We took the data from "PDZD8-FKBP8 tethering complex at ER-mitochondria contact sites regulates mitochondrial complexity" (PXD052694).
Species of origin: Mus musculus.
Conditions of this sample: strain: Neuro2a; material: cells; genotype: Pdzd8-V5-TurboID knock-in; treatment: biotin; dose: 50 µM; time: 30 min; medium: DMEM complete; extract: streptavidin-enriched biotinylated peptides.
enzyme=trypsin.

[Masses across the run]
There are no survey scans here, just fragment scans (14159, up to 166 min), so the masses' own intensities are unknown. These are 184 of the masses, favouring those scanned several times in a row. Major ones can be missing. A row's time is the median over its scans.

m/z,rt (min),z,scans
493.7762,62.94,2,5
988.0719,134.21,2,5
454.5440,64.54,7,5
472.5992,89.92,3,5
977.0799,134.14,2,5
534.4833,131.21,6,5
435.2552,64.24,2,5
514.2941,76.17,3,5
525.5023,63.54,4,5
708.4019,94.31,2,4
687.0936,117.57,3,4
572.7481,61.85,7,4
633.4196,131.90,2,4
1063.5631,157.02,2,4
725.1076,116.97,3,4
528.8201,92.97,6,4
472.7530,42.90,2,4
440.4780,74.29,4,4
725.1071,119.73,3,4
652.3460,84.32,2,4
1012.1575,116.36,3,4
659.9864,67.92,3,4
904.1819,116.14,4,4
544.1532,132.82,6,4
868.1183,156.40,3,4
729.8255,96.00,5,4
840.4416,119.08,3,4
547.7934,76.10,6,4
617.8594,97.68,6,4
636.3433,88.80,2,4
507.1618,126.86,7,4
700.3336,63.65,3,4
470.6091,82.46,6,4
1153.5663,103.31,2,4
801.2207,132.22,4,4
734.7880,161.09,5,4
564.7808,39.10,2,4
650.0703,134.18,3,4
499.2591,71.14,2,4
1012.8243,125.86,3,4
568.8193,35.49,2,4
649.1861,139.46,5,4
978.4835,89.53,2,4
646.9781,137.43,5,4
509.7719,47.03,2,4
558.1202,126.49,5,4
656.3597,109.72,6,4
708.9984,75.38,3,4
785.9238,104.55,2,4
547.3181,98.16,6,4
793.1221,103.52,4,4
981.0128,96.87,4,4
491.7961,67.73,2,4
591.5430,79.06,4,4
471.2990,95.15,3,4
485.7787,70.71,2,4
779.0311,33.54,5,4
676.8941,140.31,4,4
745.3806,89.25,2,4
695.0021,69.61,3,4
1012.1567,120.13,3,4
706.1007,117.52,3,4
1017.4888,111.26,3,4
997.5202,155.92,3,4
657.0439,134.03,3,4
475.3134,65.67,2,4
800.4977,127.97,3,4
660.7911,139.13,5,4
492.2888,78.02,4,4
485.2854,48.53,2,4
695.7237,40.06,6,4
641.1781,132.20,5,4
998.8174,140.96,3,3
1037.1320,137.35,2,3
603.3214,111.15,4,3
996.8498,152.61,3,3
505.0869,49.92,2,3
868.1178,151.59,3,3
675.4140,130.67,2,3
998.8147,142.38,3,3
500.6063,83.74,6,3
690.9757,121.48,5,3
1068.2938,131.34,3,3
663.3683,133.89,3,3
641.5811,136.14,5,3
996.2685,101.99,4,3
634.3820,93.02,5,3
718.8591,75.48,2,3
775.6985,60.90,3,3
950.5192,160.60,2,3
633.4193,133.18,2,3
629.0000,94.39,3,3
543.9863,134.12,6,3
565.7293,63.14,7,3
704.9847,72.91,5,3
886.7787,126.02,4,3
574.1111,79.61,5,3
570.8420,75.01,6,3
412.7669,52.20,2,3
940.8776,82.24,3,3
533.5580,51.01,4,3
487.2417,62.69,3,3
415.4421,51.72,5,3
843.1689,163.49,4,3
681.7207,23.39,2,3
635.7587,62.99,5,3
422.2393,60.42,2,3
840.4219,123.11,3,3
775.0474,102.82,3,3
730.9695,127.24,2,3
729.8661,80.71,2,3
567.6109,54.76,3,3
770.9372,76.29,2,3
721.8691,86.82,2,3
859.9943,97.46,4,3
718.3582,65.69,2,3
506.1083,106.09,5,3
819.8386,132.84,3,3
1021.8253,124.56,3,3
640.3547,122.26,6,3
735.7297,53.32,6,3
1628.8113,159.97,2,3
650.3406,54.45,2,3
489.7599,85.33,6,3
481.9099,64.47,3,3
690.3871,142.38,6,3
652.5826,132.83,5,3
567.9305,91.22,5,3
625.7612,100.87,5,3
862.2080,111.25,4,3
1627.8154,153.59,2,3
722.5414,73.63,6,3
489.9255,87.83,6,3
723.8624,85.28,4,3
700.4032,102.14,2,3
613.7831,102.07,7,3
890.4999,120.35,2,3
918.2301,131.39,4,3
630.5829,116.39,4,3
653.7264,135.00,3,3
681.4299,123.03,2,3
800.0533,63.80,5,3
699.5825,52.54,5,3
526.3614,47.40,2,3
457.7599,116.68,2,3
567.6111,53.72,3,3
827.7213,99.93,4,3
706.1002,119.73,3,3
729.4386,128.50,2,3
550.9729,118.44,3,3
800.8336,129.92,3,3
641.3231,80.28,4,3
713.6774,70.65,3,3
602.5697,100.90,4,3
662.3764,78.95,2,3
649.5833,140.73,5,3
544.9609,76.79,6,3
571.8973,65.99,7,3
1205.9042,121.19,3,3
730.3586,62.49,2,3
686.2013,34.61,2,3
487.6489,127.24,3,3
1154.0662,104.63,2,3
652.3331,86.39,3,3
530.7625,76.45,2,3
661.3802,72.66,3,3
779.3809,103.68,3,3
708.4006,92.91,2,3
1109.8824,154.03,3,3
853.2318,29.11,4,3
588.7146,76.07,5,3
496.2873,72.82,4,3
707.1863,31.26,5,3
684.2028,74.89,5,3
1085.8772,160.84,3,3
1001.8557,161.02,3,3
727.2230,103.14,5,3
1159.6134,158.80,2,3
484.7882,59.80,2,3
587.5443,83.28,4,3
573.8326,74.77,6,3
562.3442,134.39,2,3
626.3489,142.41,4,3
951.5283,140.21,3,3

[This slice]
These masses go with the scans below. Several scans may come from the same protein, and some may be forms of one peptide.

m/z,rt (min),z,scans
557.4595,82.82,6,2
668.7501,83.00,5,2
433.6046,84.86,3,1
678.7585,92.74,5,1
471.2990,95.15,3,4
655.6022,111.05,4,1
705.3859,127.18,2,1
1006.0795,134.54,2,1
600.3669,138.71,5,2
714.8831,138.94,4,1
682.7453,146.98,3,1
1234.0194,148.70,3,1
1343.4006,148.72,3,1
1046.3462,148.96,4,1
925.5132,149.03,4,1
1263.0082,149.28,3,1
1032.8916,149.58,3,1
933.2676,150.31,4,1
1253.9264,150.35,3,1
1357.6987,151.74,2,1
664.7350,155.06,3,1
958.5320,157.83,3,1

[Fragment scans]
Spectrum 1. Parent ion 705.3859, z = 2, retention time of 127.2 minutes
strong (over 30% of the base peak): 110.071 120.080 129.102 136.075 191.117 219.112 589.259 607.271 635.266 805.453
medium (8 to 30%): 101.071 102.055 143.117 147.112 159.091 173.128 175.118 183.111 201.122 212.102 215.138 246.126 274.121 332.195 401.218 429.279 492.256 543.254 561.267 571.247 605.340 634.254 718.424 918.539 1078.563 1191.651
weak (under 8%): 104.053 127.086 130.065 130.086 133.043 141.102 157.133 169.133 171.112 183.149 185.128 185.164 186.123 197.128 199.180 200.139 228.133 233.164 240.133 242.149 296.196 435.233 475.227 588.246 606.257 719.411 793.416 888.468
Proposed peptide: AFLC[Carbamidomethyl]LSLIGPYR, 99%
Peak annotations:
immonium F 120.080
immonium C(cam) 133.043
immonium Y 136.075
y1 175.118
a2 191.117
b2 219.112
b3 332.195
y3 435.233
y4-NH3 475.227
y4 492.256
y5 605.340
y6 718.424
y7 805.453
y8 918.539
y9 1078.563
y10 1191.651

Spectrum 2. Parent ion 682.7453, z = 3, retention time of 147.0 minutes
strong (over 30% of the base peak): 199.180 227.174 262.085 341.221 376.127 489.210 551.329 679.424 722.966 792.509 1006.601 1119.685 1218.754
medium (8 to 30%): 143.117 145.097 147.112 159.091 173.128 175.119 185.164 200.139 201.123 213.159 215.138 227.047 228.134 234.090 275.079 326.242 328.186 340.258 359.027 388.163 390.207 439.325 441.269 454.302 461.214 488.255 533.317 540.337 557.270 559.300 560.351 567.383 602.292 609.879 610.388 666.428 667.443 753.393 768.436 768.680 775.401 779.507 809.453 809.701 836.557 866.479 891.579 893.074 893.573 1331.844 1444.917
Proposed peptide: TC[Carbamidomethyl]NLILIVLDVLKPLGHK, 99%
Peak annotations:
y1 147.112
internal IV-CO 185.164
internal LI-CO 199.180
internal NL-CO 200.139
internal IV 213.159
internal LI 227.174
internal NL 228.134
a2 234.090
b2 262.085
internal C[Carbamidomethyl]N 275.079
internal LIV 326.242
internal VLD 328.186
internal LIL 340.258
b3 376.127
internal C[Carbamidomethyl]NL 388.163
internal ILIV 439.325
internal IVLD 441.269
internal NLIL 454.302
a4 461.214
b4 489.210
y5 551.329
y10²⁺ 560.351
b5 602.292
y11²⁺ 609.879
y12²⁺ 666.428
y6 679.424
y13²⁺ 722.966
y14²⁺ 779.507
y7 792.509
y8 891.579
y16²⁺ 893.074
y16²⁺+i 893.573
y9 1006.601
y10 1119.685
y11 1218.754
y12 1331.844
y13 1444.917

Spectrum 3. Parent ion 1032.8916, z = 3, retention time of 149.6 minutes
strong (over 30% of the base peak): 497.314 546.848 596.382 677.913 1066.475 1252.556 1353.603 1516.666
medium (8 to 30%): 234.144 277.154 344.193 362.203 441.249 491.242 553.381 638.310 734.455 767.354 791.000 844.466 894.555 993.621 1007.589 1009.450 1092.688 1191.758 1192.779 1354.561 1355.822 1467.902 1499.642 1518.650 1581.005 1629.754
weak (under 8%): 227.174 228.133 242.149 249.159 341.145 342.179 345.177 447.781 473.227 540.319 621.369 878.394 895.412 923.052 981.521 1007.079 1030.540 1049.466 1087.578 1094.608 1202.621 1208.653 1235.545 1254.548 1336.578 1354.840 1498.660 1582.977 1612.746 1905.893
Proposed peptide: ILRVAPPFVVVYLIYTWGNQEFEQSK, 99%
Peak annotations:
b2 227.174
y2 234.144
internal YL-CO 249.159
internal YL 277.154
internal PPF 342.179
y3-H2O 344.193
y3-NH3 345.177
y3 362.203
internal PPFV 441.249
b8²⁺ 447.781
y4 491.242
b9²⁺ 497.314
internal PPFVV 540.319
b10²⁺ 546.848
b5 553.381
b11²⁺ 596.382
y5 638.310
b12²⁺ 677.913
b13²⁺ 734.455
y6 767.354
b14²⁺ 791.000
y7-NH3 878.394
b8 894.555
y7 895.412
b16²⁺ 923.052
b9 993.621
b17-H2O²⁺ 1007.079
b17-H2O²⁺+i 1007.589
y8 1009.450
y9 1066.475
b10 1092.688
b11 1191.758
y10 1252.556
y11-NH3 1336.578
y11 1353.603
b13 1467.902
y12-H2O 1498.660
y12-NH3 1499.642
y12 1516.666
y13 1629.754
y15 1905.893

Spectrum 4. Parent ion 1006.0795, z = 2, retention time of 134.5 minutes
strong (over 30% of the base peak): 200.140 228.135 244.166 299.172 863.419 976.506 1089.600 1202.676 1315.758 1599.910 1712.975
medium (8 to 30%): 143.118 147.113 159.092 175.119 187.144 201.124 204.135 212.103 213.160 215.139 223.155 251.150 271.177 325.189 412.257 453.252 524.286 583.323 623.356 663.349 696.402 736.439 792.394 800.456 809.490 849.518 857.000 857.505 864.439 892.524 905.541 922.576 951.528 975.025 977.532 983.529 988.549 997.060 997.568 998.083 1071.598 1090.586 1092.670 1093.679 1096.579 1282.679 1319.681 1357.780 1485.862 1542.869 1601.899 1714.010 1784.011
Proposed peptide: NLALGGGLLLLLAESRSEGK, 99%
Peak annotations:
y1 147.113
a2 200.140
y2 204.135
b2 228.135
a3 271.177
b3 299.172
b4 412.257
b7 583.323
y6 663.349
b8 696.402
y7 792.394
y16²⁺ 800.456
b9 809.490
y17²⁺ 857.000
y17²⁺+i 857.505
y8 863.419
y18²⁺ 892.524
b10-NH3 905.541
b10 922.576
y9 976.506
p-H2O²⁺ 997.060
p-NH3²⁺ 997.568
y10-H2O 1071.598
y10 1089.600
y11 1202.676
y12 1315.758
y14 1485.862
y15 1542.869
y16 1599.910
y17 1712.975
y18 1784.011

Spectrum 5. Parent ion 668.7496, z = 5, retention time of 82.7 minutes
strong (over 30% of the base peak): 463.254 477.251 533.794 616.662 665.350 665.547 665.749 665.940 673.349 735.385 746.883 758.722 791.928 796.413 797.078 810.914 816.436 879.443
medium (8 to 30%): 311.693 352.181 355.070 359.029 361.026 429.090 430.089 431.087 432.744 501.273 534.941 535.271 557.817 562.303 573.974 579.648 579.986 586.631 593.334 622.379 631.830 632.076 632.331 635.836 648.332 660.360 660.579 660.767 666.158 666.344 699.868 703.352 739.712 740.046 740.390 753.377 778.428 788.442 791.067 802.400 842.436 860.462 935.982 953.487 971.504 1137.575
Proposed peptide: YSRPAQLHIGFQALHQFC[Carbamidomethyl]ALHNQPPRPR, 99%
Peak annotations:
y5²⁺ 311.693
b6²⁺ 352.181
y7²⁺ 432.744
b8²⁺ 477.251
y8²⁺ 501.273
b9²⁺ 533.794
y9²⁺ 557.817
b10²⁺ 562.303
b15³⁺ 573.974
y14³⁺ 586.631
y10²⁺ 593.334
b16³⁺ 616.662
y5 622.379
b11²⁺ 635.836
p-NH3⁵⁺ 665.350
p-NH3⁵⁺+i 665.547
p-NH3⁵⁺+2i 665.749
y11²⁺ 673.349
b12²⁺ 699.868
b6 703.352
b13²⁺ 735.385
y18³⁺ 739.712
y18³⁺+i 740.046
y12²⁺ 746.883
y19³⁺ 758.722
a7 788.442
b14²⁺ 791.928
y20³⁺ 796.413
y13-NH3²⁺ 802.400
y13²⁺ 810.914
b7 816.436
b15²⁺ 860.462
y14²⁺ 879.443
y15²⁺ 935.982
b8 953.487
y16²⁺ 971.504
y19²⁺ 1137.575

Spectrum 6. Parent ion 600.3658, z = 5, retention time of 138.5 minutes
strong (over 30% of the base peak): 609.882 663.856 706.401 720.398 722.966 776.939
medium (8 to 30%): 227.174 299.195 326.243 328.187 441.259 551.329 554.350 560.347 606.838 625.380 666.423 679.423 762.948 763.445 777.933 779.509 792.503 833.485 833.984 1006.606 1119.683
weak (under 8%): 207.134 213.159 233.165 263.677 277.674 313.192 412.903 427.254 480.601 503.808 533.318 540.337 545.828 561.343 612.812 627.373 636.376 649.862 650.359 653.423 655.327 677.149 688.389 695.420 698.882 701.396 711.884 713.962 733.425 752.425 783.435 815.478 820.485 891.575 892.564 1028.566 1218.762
Proposed peptide: GRQVIAVARTC[Carbamidomethyl]NLILIVLDVLKPLGHK picked at isotope +1, 99%
Peak annotations:
internal VI 213.159
internal LI 227.174
b5²⁺ 277.674
b6²⁺ 313.192
internal LIV 326.243
internal VLD 328.187
internal VLDV 427.254
b4 441.259
b13³⁺ 480.601
y9²⁺ 503.808
y5 551.329
y10²⁺ 560.347
b11²⁺ 606.838
y11²⁺ 609.882
b6 625.380
b12²⁺ 663.856
y12²⁺ 666.423
y6 679.423
b13-NH3²⁺ 711.884
y13-H2O²⁺ 713.962
b13²⁺ 720.398
y13²⁺ 722.966
b14²⁺ 776.939
y14²⁺ 779.509
y7 792.503
b15²⁺ 833.485
b15²⁺+i 833.984
y8 891.575
y9 1006.606
y10 1119.683
y11 1218.762

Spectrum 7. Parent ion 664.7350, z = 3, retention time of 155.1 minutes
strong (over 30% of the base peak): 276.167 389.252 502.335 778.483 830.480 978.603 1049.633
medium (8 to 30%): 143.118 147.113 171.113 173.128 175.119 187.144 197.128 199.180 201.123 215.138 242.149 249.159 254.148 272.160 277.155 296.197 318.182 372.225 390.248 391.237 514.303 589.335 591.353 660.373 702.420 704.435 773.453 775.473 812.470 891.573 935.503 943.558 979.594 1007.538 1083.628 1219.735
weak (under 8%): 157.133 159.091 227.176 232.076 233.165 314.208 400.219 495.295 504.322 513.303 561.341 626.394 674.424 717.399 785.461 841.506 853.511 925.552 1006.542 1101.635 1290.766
Proposed peptide: LGFLTGLAGIASLLYLLTR, 99%
Peak annotations:
a2 143.118
b2 171.113
internal SL-CO 173.128
y1 175.119
internal LT-CO 187.144
internal LT-H2O 197.128
internal LL-CO 199.180
internal SL 201.123
internal LT 215.138
internal LL 227.176
internal GLA 242.149
internal LY-CO 249.159
internal LTG-H2O 254.148
internal LTG 272.160
y2 276.167
internal LY 277.155
internal SLL-H2O 296.197
internal SLL 314.208
b3 318.182
y3-NH3 372.225
y3 389.252
y4 502.335
b5-H2O 514.303
a6 561.341
b6 589.335
a7 674.424
b7 702.420
b8 773.453
y6 778.483
b9-H2O 812.470
b9 830.480
y7 891.573
b10-H2O 925.552
b10 943.558
y8 978.603
y9 1049.633
b12-H2O 1083.628
b12 1101.635
y11 1219.735
y12 1290.766

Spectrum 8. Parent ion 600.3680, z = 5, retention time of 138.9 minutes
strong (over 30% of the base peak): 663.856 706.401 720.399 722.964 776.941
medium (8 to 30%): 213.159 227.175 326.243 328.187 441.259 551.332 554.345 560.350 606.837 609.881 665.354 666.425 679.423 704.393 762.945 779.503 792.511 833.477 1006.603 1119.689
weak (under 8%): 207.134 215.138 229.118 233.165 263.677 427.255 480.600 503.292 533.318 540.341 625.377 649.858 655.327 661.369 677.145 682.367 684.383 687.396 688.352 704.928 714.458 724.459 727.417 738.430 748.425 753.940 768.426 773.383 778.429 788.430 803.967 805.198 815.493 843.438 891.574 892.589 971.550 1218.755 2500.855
Proposed peptide: GRQVIAVARTC[Carbamidomethyl]NLILIVLDVLKPLGHK picked at isotope +1, 99%
Peak annotations:
internal VI 213.159
internal LI 227.175
internal LD 229.118
internal LIV 326.243
internal VLD 328.187
internal VLDV 427.255
b4 441.259
b13³⁺ 480.600
y5 551.332
b5 554.345
y10²⁺ 560.350
b11²⁺ 606.837
y11²⁺ 609.881
b6 625.377
b12²⁺ 663.856
y12²⁺ 666.425
y6 679.423
y13-NH3²⁺ 714.458
b13²⁺ 720.399
y13²⁺ 722.964
b14-NH3²⁺ 768.426
b14²⁺ 776.941
y14²⁺ 779.503
y7 792.511
b15²⁺ 833.477
y8 891.574
y9 1006.603
y10 1119.689
y11 1218.755

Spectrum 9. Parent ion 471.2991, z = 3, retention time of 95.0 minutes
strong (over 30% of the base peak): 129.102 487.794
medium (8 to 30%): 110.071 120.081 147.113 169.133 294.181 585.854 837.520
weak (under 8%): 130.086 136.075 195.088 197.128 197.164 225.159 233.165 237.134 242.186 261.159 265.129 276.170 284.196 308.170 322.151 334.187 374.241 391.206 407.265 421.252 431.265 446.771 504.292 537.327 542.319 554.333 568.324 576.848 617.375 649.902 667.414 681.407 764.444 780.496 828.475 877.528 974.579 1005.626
Proposed peptide: LKPVHGLIFLFK, 99%
Peak annotations:
immonium H 110.071
immonium F 120.081
y1-H2O 129.102
y1-NH3 130.086
y1 147.113
internal PV-CO 169.133
internal HG 195.088
internal PV 197.128
b2-NH3 225.159
internal IF-CO 233.165
internal VH 237.134
b2 242.186
internal IF 261.159
y2-H2O 276.170
internal GLI 284.196
y2 294.181
internal HGL 308.170
internal PVH 334.187
internal LIF 374.241
internal PVHG 391.206
y3 407.265
internal HGLI 421.252
internal GLIF 431.265
y8²⁺ 487.794
internal PVHGL 504.292
y9²⁺ 537.327
y4 554.333
y10²⁺ 585.854
internal PVHGLI 617.375
y11²⁺ 649.902
y5 667.414
y6 780.496
y7 837.520
y8 974.579
b9 1005.626

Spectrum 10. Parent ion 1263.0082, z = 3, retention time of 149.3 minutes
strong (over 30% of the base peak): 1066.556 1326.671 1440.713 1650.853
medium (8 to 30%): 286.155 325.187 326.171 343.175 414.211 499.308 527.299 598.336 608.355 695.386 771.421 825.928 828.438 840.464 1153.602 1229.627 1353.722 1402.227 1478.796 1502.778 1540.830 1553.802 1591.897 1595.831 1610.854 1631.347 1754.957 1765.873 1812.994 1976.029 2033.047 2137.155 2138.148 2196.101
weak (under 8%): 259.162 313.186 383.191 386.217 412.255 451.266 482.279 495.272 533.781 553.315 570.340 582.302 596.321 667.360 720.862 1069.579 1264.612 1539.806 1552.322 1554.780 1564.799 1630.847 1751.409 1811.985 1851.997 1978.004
Proposed peptide: WVGALASVSIPIHFIYGPLDPINPYPEFLELYR, 99%
Peak annotations:
b2 286.155
internal GALA 313.186
internal PIN 325.187
internal PLD 326.171
b3 343.175
internal GPLD 383.191
a4 386.217
b4 414.211
y3 451.266
internal PIHF 495.272
b5 527.299
y8²⁺ 533.781
a6 570.340
b6 598.336
internal PIHFI 608.355
b7-H2O 667.360
y11²⁺ 720.862
internal PIHFIY 771.421
y13²⁺ 825.928
y6 840.464
y8 1066.556
y9 1229.627
y10 1326.671
y23²⁺ 1402.227
y11 1440.713
b14 1478.796
y12 1553.802
b15 1591.897
b29-NH3²⁺ 1595.831
y28²⁺ 1630.847
y28²⁺+i 1631.347
y13 1650.853
y31²⁺ 1751.409
b16 1754.957
y14 1765.873
b17 1811.985
b17+i 1812.994
y16 1976.029
y17 2033.047
b20 2137.155
b20+i 2138.148
y18 2196.101

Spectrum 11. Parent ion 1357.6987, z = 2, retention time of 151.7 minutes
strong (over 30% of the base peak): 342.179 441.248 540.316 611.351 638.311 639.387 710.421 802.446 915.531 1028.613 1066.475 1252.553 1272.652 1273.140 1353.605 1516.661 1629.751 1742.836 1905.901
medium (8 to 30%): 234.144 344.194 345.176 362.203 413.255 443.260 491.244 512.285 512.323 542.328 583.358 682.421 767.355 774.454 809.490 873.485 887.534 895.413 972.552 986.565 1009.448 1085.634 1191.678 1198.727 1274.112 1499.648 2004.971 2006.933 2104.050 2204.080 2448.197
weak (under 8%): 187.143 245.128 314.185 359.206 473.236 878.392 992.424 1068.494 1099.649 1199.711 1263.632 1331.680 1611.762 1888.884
Compared with scan 3, the neutral mass is about 382.27 Da lighter. Recurring here: scan 3's y7, y8, y9, y10, y11, y12, y13 and y15. Moved by the same mass: that scan's b8 to 512.285 (b5 here), b9 to 611.351 (b6 here), b10 to 710.421 (b7 here), b11 to 809.490 (b8 here), b13 to 1085.634 (b10 here).
Proposed peptide: VAPPFVVVYLIYTWGNQEFEQSK, 99%
Peak annotations:
y2 234.144
internal PF 245.128
internal PPF 342.179
y3-H2O 344.194
y3-NH3 345.176
y3 362.203
internal PPFV 441.248
y4-H2O 473.236
y4 491.244
b5 512.285
internal PPFVV 540.316
internal PFVVV 542.328
a6 583.358
b6 611.351
y5 638.311
internal PPFVVV 639.387
b7 710.421
y6 767.355
b8 809.490
y7-NH3 878.392
y7 895.413
b9 972.552
y8-NH3 992.424
y8 1009.448
y9 1066.475
b10 1085.634
b11 1198.727
y10 1252.553
y21-H2O²⁺ 1263.632
y21²⁺ 1272.652
y11 1353.605
y12-NH3 1499.648
y12 1516.661
y13 1629.751
y14 1742.836
y15-NH3 1888.884
y15 1905.901
y16 2004.971
y17 2104.050

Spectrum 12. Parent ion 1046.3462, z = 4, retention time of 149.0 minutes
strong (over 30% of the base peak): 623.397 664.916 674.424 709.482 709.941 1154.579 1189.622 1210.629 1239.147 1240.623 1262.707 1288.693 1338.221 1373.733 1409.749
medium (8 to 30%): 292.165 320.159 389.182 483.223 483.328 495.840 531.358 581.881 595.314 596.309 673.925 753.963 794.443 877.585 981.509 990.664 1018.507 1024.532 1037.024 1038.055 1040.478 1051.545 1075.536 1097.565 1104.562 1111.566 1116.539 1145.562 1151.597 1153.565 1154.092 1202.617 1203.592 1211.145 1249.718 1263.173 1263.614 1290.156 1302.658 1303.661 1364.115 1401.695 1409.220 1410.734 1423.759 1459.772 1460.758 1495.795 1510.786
Proposed peptide: LIAGKIIPAIATTTAAVVGLVC[Carbamidomethyl]LELYKVVQGHQQLDSYK picked at isotope +1, 99%
Peak annotations:
y2-H2O 292.165
b5 483.328
b10²⁺ 495.840
b11²⁺ 531.358
b12²⁺ 581.881
b13-H2O²⁺ 623.397
b14-H2O²⁺ 673.925
b14-NH3²⁺ 674.424
b15-NH3²⁺ 709.941
b16²⁺ 753.963
b9 877.585
b10 990.664
y8 1018.507
y17²⁺ 1024.532
y9 1075.536
y18²⁺ 1104.562
y19-NH3²⁺ 1145.562
y19²⁺ 1154.092
y10 1203.592
y20²⁺ 1210.629
y21²⁺ 1239.147
y22²⁺ 1288.693
y11 1302.658
y11+i 1303.661
y23²⁺ 1338.221
y24²⁺ 1373.733
y12 1401.695
y26²⁺ 1459.772

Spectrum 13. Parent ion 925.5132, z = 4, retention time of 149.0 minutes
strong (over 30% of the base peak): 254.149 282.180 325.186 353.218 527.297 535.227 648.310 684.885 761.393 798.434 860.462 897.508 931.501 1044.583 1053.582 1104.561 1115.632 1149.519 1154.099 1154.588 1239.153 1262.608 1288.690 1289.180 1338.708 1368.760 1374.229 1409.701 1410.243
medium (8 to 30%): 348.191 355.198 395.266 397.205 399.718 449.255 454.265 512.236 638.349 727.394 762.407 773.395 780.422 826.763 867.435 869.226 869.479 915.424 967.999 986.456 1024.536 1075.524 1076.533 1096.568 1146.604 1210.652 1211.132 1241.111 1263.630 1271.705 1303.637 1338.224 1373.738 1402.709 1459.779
Proposed peptide: IIPAIATTTAAVVGLVC[Carbamidomethyl]LELYKVVQGHQQLDSYK, 90%
Peak annotations:
b4 395.266
y3 397.205
y4 512.236
y16²⁺ 967.999
y17²⁺ 1024.536
y9 1075.524
y9+i 1076.533
y18²⁺ 1104.561
y19²⁺ 1154.099
y20²⁺ 1210.652
y21²⁺ 1239.153
y22²⁺ 1288.690
y23²⁺ 1338.224
y24²⁺ 1373.738
y24²⁺+i 1374.229
y26²⁺ 1459.779

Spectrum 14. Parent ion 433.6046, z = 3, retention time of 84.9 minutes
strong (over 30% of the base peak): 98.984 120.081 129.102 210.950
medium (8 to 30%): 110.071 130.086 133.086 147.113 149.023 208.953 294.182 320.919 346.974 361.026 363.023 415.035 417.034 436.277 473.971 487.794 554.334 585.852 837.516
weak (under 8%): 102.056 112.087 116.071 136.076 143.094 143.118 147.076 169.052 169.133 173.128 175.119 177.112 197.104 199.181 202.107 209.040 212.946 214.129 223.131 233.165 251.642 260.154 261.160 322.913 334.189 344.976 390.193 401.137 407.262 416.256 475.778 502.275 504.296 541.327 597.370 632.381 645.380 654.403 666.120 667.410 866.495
Against scan 9, the neutral mass is about 113.08 Da lighter. Recurring here: that scan's y1, y2, y3, y4, y5, y7, y8²⁺ and y10²⁺.
Proposed peptide: KPVHGLIFLFK, 99%
Peak annotations:
immonium H 110.071
immonium F 120.081
y1-H2O 129.102
y1-NH3 130.086
y1 147.113
b4-NH3²⁺ 223.131
b5-NH3²⁺ 251.642
b5²⁺ 260.154
y2 294.182
y3 407.262
y8²⁺ 487.794
b5-NH3 502.275
y4 554.334
y10²⁺ 585.852
b6 632.381
y5 667.410
y7 837.516

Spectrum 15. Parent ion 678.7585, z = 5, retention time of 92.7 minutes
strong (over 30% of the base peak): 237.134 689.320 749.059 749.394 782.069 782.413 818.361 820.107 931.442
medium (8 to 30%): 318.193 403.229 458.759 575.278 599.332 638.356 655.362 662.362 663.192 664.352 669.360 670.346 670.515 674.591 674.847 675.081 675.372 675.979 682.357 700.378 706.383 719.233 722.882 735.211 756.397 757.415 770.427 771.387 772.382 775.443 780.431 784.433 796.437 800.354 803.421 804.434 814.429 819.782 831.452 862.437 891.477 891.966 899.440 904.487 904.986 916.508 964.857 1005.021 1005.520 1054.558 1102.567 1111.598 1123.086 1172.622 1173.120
Proposed peptide: HVVQPGYPAHRRIVEAFGTEVLLENGDIDR picked at isotope +2, 90%
Peak annotations:
b2 237.134
b3-H2O 318.193
y3 403.229
y5 575.278
y6 689.320
b20³⁺ 749.059
b20³⁺+i 749.394
y7-H2O 800.354
y7 818.361
b22³⁺ 819.782
y8 931.442
b20²⁺ 1123.086
b21²⁺ 1172.622
b21²⁺+i 1173.120

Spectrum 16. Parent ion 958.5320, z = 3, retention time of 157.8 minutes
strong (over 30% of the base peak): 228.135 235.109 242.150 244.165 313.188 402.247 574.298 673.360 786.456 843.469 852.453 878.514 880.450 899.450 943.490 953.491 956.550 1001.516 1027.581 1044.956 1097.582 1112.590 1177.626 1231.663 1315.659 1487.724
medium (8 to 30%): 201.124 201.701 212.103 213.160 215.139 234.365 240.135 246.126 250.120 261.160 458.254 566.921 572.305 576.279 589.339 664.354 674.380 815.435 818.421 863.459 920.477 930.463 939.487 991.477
Proposed peptide: SFLQLGAGLSVGLSGLAAGFAIGIVGDAGVR, 90%
Peak annotations:
internal AGV 228.135
b2 235.109
internal LGA 242.150
internal GLAA 313.188
y4 402.247
b5-NH3 572.305
y6 574.298
b5 589.339
y7 673.360
y8 786.456
y9 843.469
y10 956.550
y11 1027.581
b12-H2O 1112.590
y13 1231.663

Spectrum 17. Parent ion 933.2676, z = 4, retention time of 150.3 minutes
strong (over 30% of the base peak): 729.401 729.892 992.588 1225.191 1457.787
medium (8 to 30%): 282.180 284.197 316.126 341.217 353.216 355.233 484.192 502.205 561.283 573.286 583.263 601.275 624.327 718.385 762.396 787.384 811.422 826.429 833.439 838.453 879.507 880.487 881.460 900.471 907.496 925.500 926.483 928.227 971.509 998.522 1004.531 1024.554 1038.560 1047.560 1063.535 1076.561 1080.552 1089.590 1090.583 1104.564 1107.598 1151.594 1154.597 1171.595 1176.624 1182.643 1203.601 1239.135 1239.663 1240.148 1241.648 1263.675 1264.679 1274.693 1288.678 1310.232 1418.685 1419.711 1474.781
Proposed peptide: EWWVQVGLLAVPLLAAYLHIPPPQLSPALHSWK, 90%
Peak annotations:
internal PAL 282.180
internal GLL 284.197
b2 316.126
internal GLLA 355.233
b3-H2O 484.192
b3 502.205
b4-H2O 583.263
b4 601.275
y13²⁺ 729.401
y7 838.453
y8-H2O 907.496
y8 925.500
b8 998.522
y9 1038.560
b10 1182.643
y22²⁺ 1225.191
y11 1263.675
b11-NH3 1264.679
y24²⁺ 1310.232
y13 1457.787
b13-NH3 1474.781

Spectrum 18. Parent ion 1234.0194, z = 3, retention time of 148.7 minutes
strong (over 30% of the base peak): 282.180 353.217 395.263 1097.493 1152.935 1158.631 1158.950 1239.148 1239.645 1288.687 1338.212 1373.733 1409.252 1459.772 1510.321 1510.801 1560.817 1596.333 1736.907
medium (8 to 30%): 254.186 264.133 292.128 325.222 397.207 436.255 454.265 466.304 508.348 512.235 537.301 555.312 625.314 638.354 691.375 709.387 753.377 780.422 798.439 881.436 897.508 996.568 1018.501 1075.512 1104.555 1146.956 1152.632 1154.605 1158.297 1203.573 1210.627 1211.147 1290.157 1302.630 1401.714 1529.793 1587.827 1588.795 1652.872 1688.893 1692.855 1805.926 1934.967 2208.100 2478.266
Proposed peptide: IIPAIATTTAAVVGLVC[Carbamidomethyl]LELYKVVQGHQQLDSYK picked at isotope +1, 99%
Peak annotations:
internal IPA 282.180
internal PAIA 353.217
b4 395.263
y3 397.207
internal PAIAT 454.265
b5 508.348
y4 512.235
internal PAIATT 555.312
y5 625.314
y6 753.377
y7 881.436
y8 1018.501
y9 1075.512
y18²⁺ 1104.555
y10 1203.573
y20²⁺ 1210.627
y21²⁺ 1239.148
y21²⁺+i 1239.645
y22²⁺ 1288.687
y11 1302.630
y23²⁺ 1338.212
y24²⁺ 1373.733
y12 1401.714
y25²⁺ 1409.252
y26²⁺ 1459.772
y27²⁺ 1510.321
y13 1529.793
y28²⁺ 1560.817
y29-NH3²⁺ 1587.827
y29²⁺ 1596.333
y30²⁺ 1652.872
y14 1692.855
y32²⁺ 1736.907
y15 1805.926
y16 1934.967
y18 2208.100

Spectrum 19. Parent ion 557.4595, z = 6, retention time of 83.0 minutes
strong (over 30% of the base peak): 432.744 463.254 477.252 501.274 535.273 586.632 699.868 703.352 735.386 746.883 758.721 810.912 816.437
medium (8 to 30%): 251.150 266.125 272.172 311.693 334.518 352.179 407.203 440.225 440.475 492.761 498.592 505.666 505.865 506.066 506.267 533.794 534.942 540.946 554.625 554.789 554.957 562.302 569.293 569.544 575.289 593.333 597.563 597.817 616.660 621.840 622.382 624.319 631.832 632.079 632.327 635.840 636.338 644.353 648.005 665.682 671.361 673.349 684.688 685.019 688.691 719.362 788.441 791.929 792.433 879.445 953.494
The same neutral mass as scan 5, at another charge and at about the same time. Shared peaks include scan 5's y8²⁺, y10²⁺, y11²⁺, y12²⁺, y13²⁺, y14²⁺, y14³⁺ and y19³⁺.
Proposed peptide: YSRPAQLHIGFQALHQFC[Carbamidomethyl]ALHNQPPRPR, 99%
Peak annotations:
internal LH 251.150
internal HQ 266.125
y2 272.172
y5²⁺ 311.693
y8³⁺ 334.518
b6²⁺ 352.179
b3 407.203
y7²⁺ 432.744
b8²⁺ 477.252
y8-NH3²⁺ 492.761
y8²⁺ 501.274
b9²⁺ 533.794
y13³⁺ 540.946
p-NH3⁶⁺ 554.625
p-NH3⁶⁺+i 554.789
p-NH3⁶⁺+2i 554.957
b10²⁺ 562.302
b5 575.289
y14³⁺ 586.632
y10²⁺ 593.333
b16³⁺ 616.660
y5 622.382
y15³⁺ 624.319
b11²⁺ 635.840
b11²⁺+i 636.338
y16³⁺ 648.005
b17³⁺ 665.682
y11²⁺ 673.349
b12²⁺ 699.868
b6 703.352
b13²⁺ 735.386
y12²⁺ 746.883
y19³⁺ 758.721
a7 788.441
b14²⁺ 791.929
b14²⁺+i 792.433
y13²⁺ 810.912
b7 816.437
y14²⁺ 879.445
b8 953.494

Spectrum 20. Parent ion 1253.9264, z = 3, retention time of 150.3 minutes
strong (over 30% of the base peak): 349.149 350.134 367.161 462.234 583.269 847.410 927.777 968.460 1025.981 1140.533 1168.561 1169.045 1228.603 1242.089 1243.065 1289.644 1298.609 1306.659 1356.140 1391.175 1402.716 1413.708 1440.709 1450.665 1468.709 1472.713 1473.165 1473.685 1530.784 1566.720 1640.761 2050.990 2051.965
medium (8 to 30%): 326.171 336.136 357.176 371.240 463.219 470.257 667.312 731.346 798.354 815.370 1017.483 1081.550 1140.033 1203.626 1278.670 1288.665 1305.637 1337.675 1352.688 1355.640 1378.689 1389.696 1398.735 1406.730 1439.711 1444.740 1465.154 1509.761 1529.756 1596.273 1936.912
Proposed peptide: STVSILDDHISHYPQLEDPMGFLNAYMGFINSF picked at isotope +1, 90%
Peak annotations:
internal MGF 336.136
y3-H2O 349.149
y3-NH3 350.134
b4-H2O 357.176
y3 367.161
y4-H2O 462.234
y4-NH3 463.219
b5-H2O 470.257
internal PQLED 583.269
y6-NH3 667.312
y7-NH3 798.354
y7 815.370
b15²⁺ 847.410
b9 968.460
b18-NH3²⁺ 1017.483
b18²⁺ 1025.981
b10 1081.550
b20²⁺ 1140.033
b20²⁺+i 1140.533
b21²⁺ 1168.561
b22²⁺ 1242.089
b23²⁺ 1298.609
b12 1305.637
b24²⁺ 1355.640
b24²⁺+i 1356.140
b25²⁺ 1391.175
a13 1440.709
b13 1468.709
b26²⁺ 1472.713
b28²⁺ 1566.720
b18 2050.990

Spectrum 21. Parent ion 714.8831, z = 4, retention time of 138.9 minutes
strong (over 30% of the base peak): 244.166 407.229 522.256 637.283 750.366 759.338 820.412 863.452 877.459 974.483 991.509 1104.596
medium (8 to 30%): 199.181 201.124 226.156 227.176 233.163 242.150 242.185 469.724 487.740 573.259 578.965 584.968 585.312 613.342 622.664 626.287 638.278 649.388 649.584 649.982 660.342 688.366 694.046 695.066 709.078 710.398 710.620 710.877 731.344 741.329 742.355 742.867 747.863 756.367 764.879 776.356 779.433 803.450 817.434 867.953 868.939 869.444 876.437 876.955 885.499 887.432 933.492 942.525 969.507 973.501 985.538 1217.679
Proposed peptide: EDRATWKSNYFLKIIQLLDDYPK, 90%
Peak annotations:
internal II-CO 199.181
y2-H2O 226.156
internal II 227.176
internal IQ 242.150
internal LK 242.185
y2 244.166
y3 407.229
b8²⁺ 487.740
y4 522.256
b5 573.259
b14³⁺ 584.968
b15³⁺ 622.664
b10²⁺ 626.287
y5 637.283
p-NH3⁴⁺ 710.620
p-NH3⁴⁺+i 710.877
a6 731.344
b6-H2O 741.329
b12-NH3²⁺ 747.863
y6 750.366
b12²⁺ 756.367
b6 759.338
b20³⁺ 817.434
b13²⁺ 820.412
y7 863.452
b14-H2O²⁺ 867.953
b14²⁺ 876.955
b14²⁺+i 877.459
b7 887.432
b15²⁺ 933.492
y8-H2O 973.501
b8 974.483
y16²⁺ 985.538
y8 991.509
y9 1104.596
y10 1217.679

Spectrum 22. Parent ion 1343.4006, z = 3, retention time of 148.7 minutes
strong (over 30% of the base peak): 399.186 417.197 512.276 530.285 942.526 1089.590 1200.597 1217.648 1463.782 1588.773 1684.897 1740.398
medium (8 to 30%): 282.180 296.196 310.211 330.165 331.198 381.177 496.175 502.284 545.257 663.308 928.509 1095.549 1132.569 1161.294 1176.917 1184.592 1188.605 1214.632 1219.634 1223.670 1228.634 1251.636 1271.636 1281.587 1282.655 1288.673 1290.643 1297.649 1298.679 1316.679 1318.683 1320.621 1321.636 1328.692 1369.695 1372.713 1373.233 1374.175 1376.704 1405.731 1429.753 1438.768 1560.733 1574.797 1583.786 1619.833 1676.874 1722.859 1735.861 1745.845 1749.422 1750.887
Proposed peptide: SLSEIQPGMLLIGFVKC[Carbamidomethyl]IKEYGVFVQFPSGLSGLSPK picked at isotope +2, 65% or SLSEIQ[Deamidated]PGMLLIGFVKC[Carbamidomethyl]IKEYGVFVQFPSGLSGLSPK picked at isotope +1, 25%
Peak annotations under the best match:
internal LSE 330.165
y3 331.198
b4-H2O 399.186
b4 417.197
a5 502.284
b5-H2O 512.276
b5 530.285
b17-H2O²⁺ 928.509
y10 942.526
y11 1089.590
y12 1217.648
b22-H2O²⁺ 1223.670
y25²⁺ 1372.713
y14 1463.782
y31²⁺ 1684.897
y32-NH3²⁺ 1740.398

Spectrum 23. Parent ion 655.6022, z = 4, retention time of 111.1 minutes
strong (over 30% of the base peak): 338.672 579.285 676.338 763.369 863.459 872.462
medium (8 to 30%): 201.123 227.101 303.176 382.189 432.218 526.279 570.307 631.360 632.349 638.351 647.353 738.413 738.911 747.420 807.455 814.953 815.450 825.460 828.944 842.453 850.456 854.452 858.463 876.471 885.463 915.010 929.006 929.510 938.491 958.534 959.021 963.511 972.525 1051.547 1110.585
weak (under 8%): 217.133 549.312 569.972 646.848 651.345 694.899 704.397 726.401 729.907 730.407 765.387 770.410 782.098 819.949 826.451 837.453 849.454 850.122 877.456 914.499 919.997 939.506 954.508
Proposed peptide: EFGNLARIRHVISYSLSPFEQR, 90%
Peak annotations:
internal IS 201.123
y2 303.176
y5²⁺ 338.672
y6²⁺ 382.189
y3 432.218
y4 579.285
b11-H2O²⁺ 638.351
b11²⁺ 647.353
p-NH3⁴⁺ 651.345
y5 676.338
b12-H2O²⁺ 694.899
b13-H2O²⁺ 738.413
b13-H2O²⁺+i 738.911
b13²⁺ 747.420
y6 763.369
b14-H2O²⁺ 819.949
b14²⁺ 828.944
b15-H2O²⁺ 863.459
b15²⁺ 872.462
b16-H2O²⁺ 919.997
b16²⁺ 929.006
b16²⁺+i 929.510
b17-H2O²⁺ 963.511
b17²⁺ 972.525

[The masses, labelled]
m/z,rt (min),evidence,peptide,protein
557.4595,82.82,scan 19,YSRPAQLHIGFQALHQFC[Carbamidomethyl]ALHNQPPRPR,Uba1
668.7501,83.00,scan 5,YSRPAQLHIGFQALHQFC[Carbamidomethyl]ALHNQPPRPR,Uba1
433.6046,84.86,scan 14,KPVHGLIFLFK,Uchl5
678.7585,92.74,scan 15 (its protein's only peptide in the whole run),HVVQPGYPAHRRIVEAFGTEVLLENGDIDR picked at isotope +2,Dcakd (rests on one peptide)
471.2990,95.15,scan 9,LKPVHGLIFLFK,Uchl5
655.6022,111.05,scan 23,EFGNLARIRHVISYSLSPFEQR,Uqcrq
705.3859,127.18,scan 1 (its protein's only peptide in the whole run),AFLC[Carbamidomethyl]LSLIGPYR,Pdcd11 (rests on one peptide)
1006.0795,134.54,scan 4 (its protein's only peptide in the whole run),NLALGGGLLLLLAESRSEGK,Surf4 (rests on one peptide)
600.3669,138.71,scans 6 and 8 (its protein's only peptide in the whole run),GRQVIAVARTC[Carbamidomethyl]NLILIVLDVLKPLGHK picked at isotope +1,Drg1 (rests on one peptide)
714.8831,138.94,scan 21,EDRATWKSNYFLKIIQLLDDYPK,Rplp0
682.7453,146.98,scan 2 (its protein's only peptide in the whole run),TC[Carbamidomethyl]NLILIVLDVLKPLGHK,Drg1 (rests on one peptide)
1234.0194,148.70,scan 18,IIPAIATTTAAVVGLVC[Carbamidomethyl]LELYKVVQGHQQLDSYK picked at isotope +1,Uba1
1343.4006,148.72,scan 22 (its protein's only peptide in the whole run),SLSEIQPGMLLIGFVKC[Carbamidomethyl]IKEYGVFVQFPSGLSGLSPK picked at isotope +2 (uncertain),Pdcd11 (rests on one peptide)
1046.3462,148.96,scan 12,LIAGKIIPAIATTTAAVVGLVC[Carbamidomethyl]LELYKVVQGHQQLDSYK picked at isotope +1,Uba1
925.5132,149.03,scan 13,IIPAIATTTAAVVGLVC[Carbamidomethyl]LELYKVVQGHQQLDSYK,Uba1
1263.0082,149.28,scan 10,WVGALASVSIPIHFIYGPLDPINPYPEFLELYR,Mest
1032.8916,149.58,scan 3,ILRVAPPFVVVYLIYTWGNQEFEQSK,Uqcrq
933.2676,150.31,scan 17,EWWVQVGLLAVPLLAAYLHIPPPQLSPALHSWK,Mest
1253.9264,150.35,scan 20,STVSILDDHISHYPQLEDPMGFLNAYMGFINSF picked at isotope +1,Mest
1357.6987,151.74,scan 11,VAPPFVVVYLIYTWGNQEFEQSK,Uqcrq
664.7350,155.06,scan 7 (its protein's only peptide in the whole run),LGFLTGLAGIASLLYLLTR,Dcakd (rests on one peptide)
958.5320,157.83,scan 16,SFLQLGAGLSVGLSGLAAGFAIGIVGDAGVR,Atp6v0c

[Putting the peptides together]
- Scans 1 and 22: 2 peptides of Protein RRP5 homolog (Pdcd11, Q6NS46). These scans cover residues 722-758 and 1226-1237 of its 1862 residues.
- Scans 2, 6 and 8: 2 peptides of Developmentally-regulated GTP-binding protein 1 (Drg1, P32233). These scans cover residues 132-158 of its 367 residues.
- Scans 3, 11 and 23: 3 peptides of Cytochrome b-c1 complex subunit 8 (Uqcrq, Q9CQ69). These scans cover residues 4-25 and 46-71 of its 82 residues.
- Scans 5, 12, 13, 18 and 19: 3 peptides of Ubiquitin-like modifier-activating enzyme 1 (Uba1, Q02053). These scans cover residues 323-350 and 885-923 of its 1058 residues.
- Scans 7 and 15: 2 peptides of Dephospho-CoA kinase domain-containing protein (Dcakd, Q8BHC4). These scans cover residues 37-66 and 207-225 of its 231 residues.
- Scans 9 and 14: 2 peptides of Ubiquitin carboxyl-terminal hydrolase isozyme L5 (Uchl5, Q9WUP7). These scans cover residues 46-57 of its 329 residues.
- Scans 10, 17 and 20: 3 peptides of Mesoderm-specific transcript protein (Mest, Q07646). These scans cover residues 12-44, 265-297 and 303-335 of its 335 residues.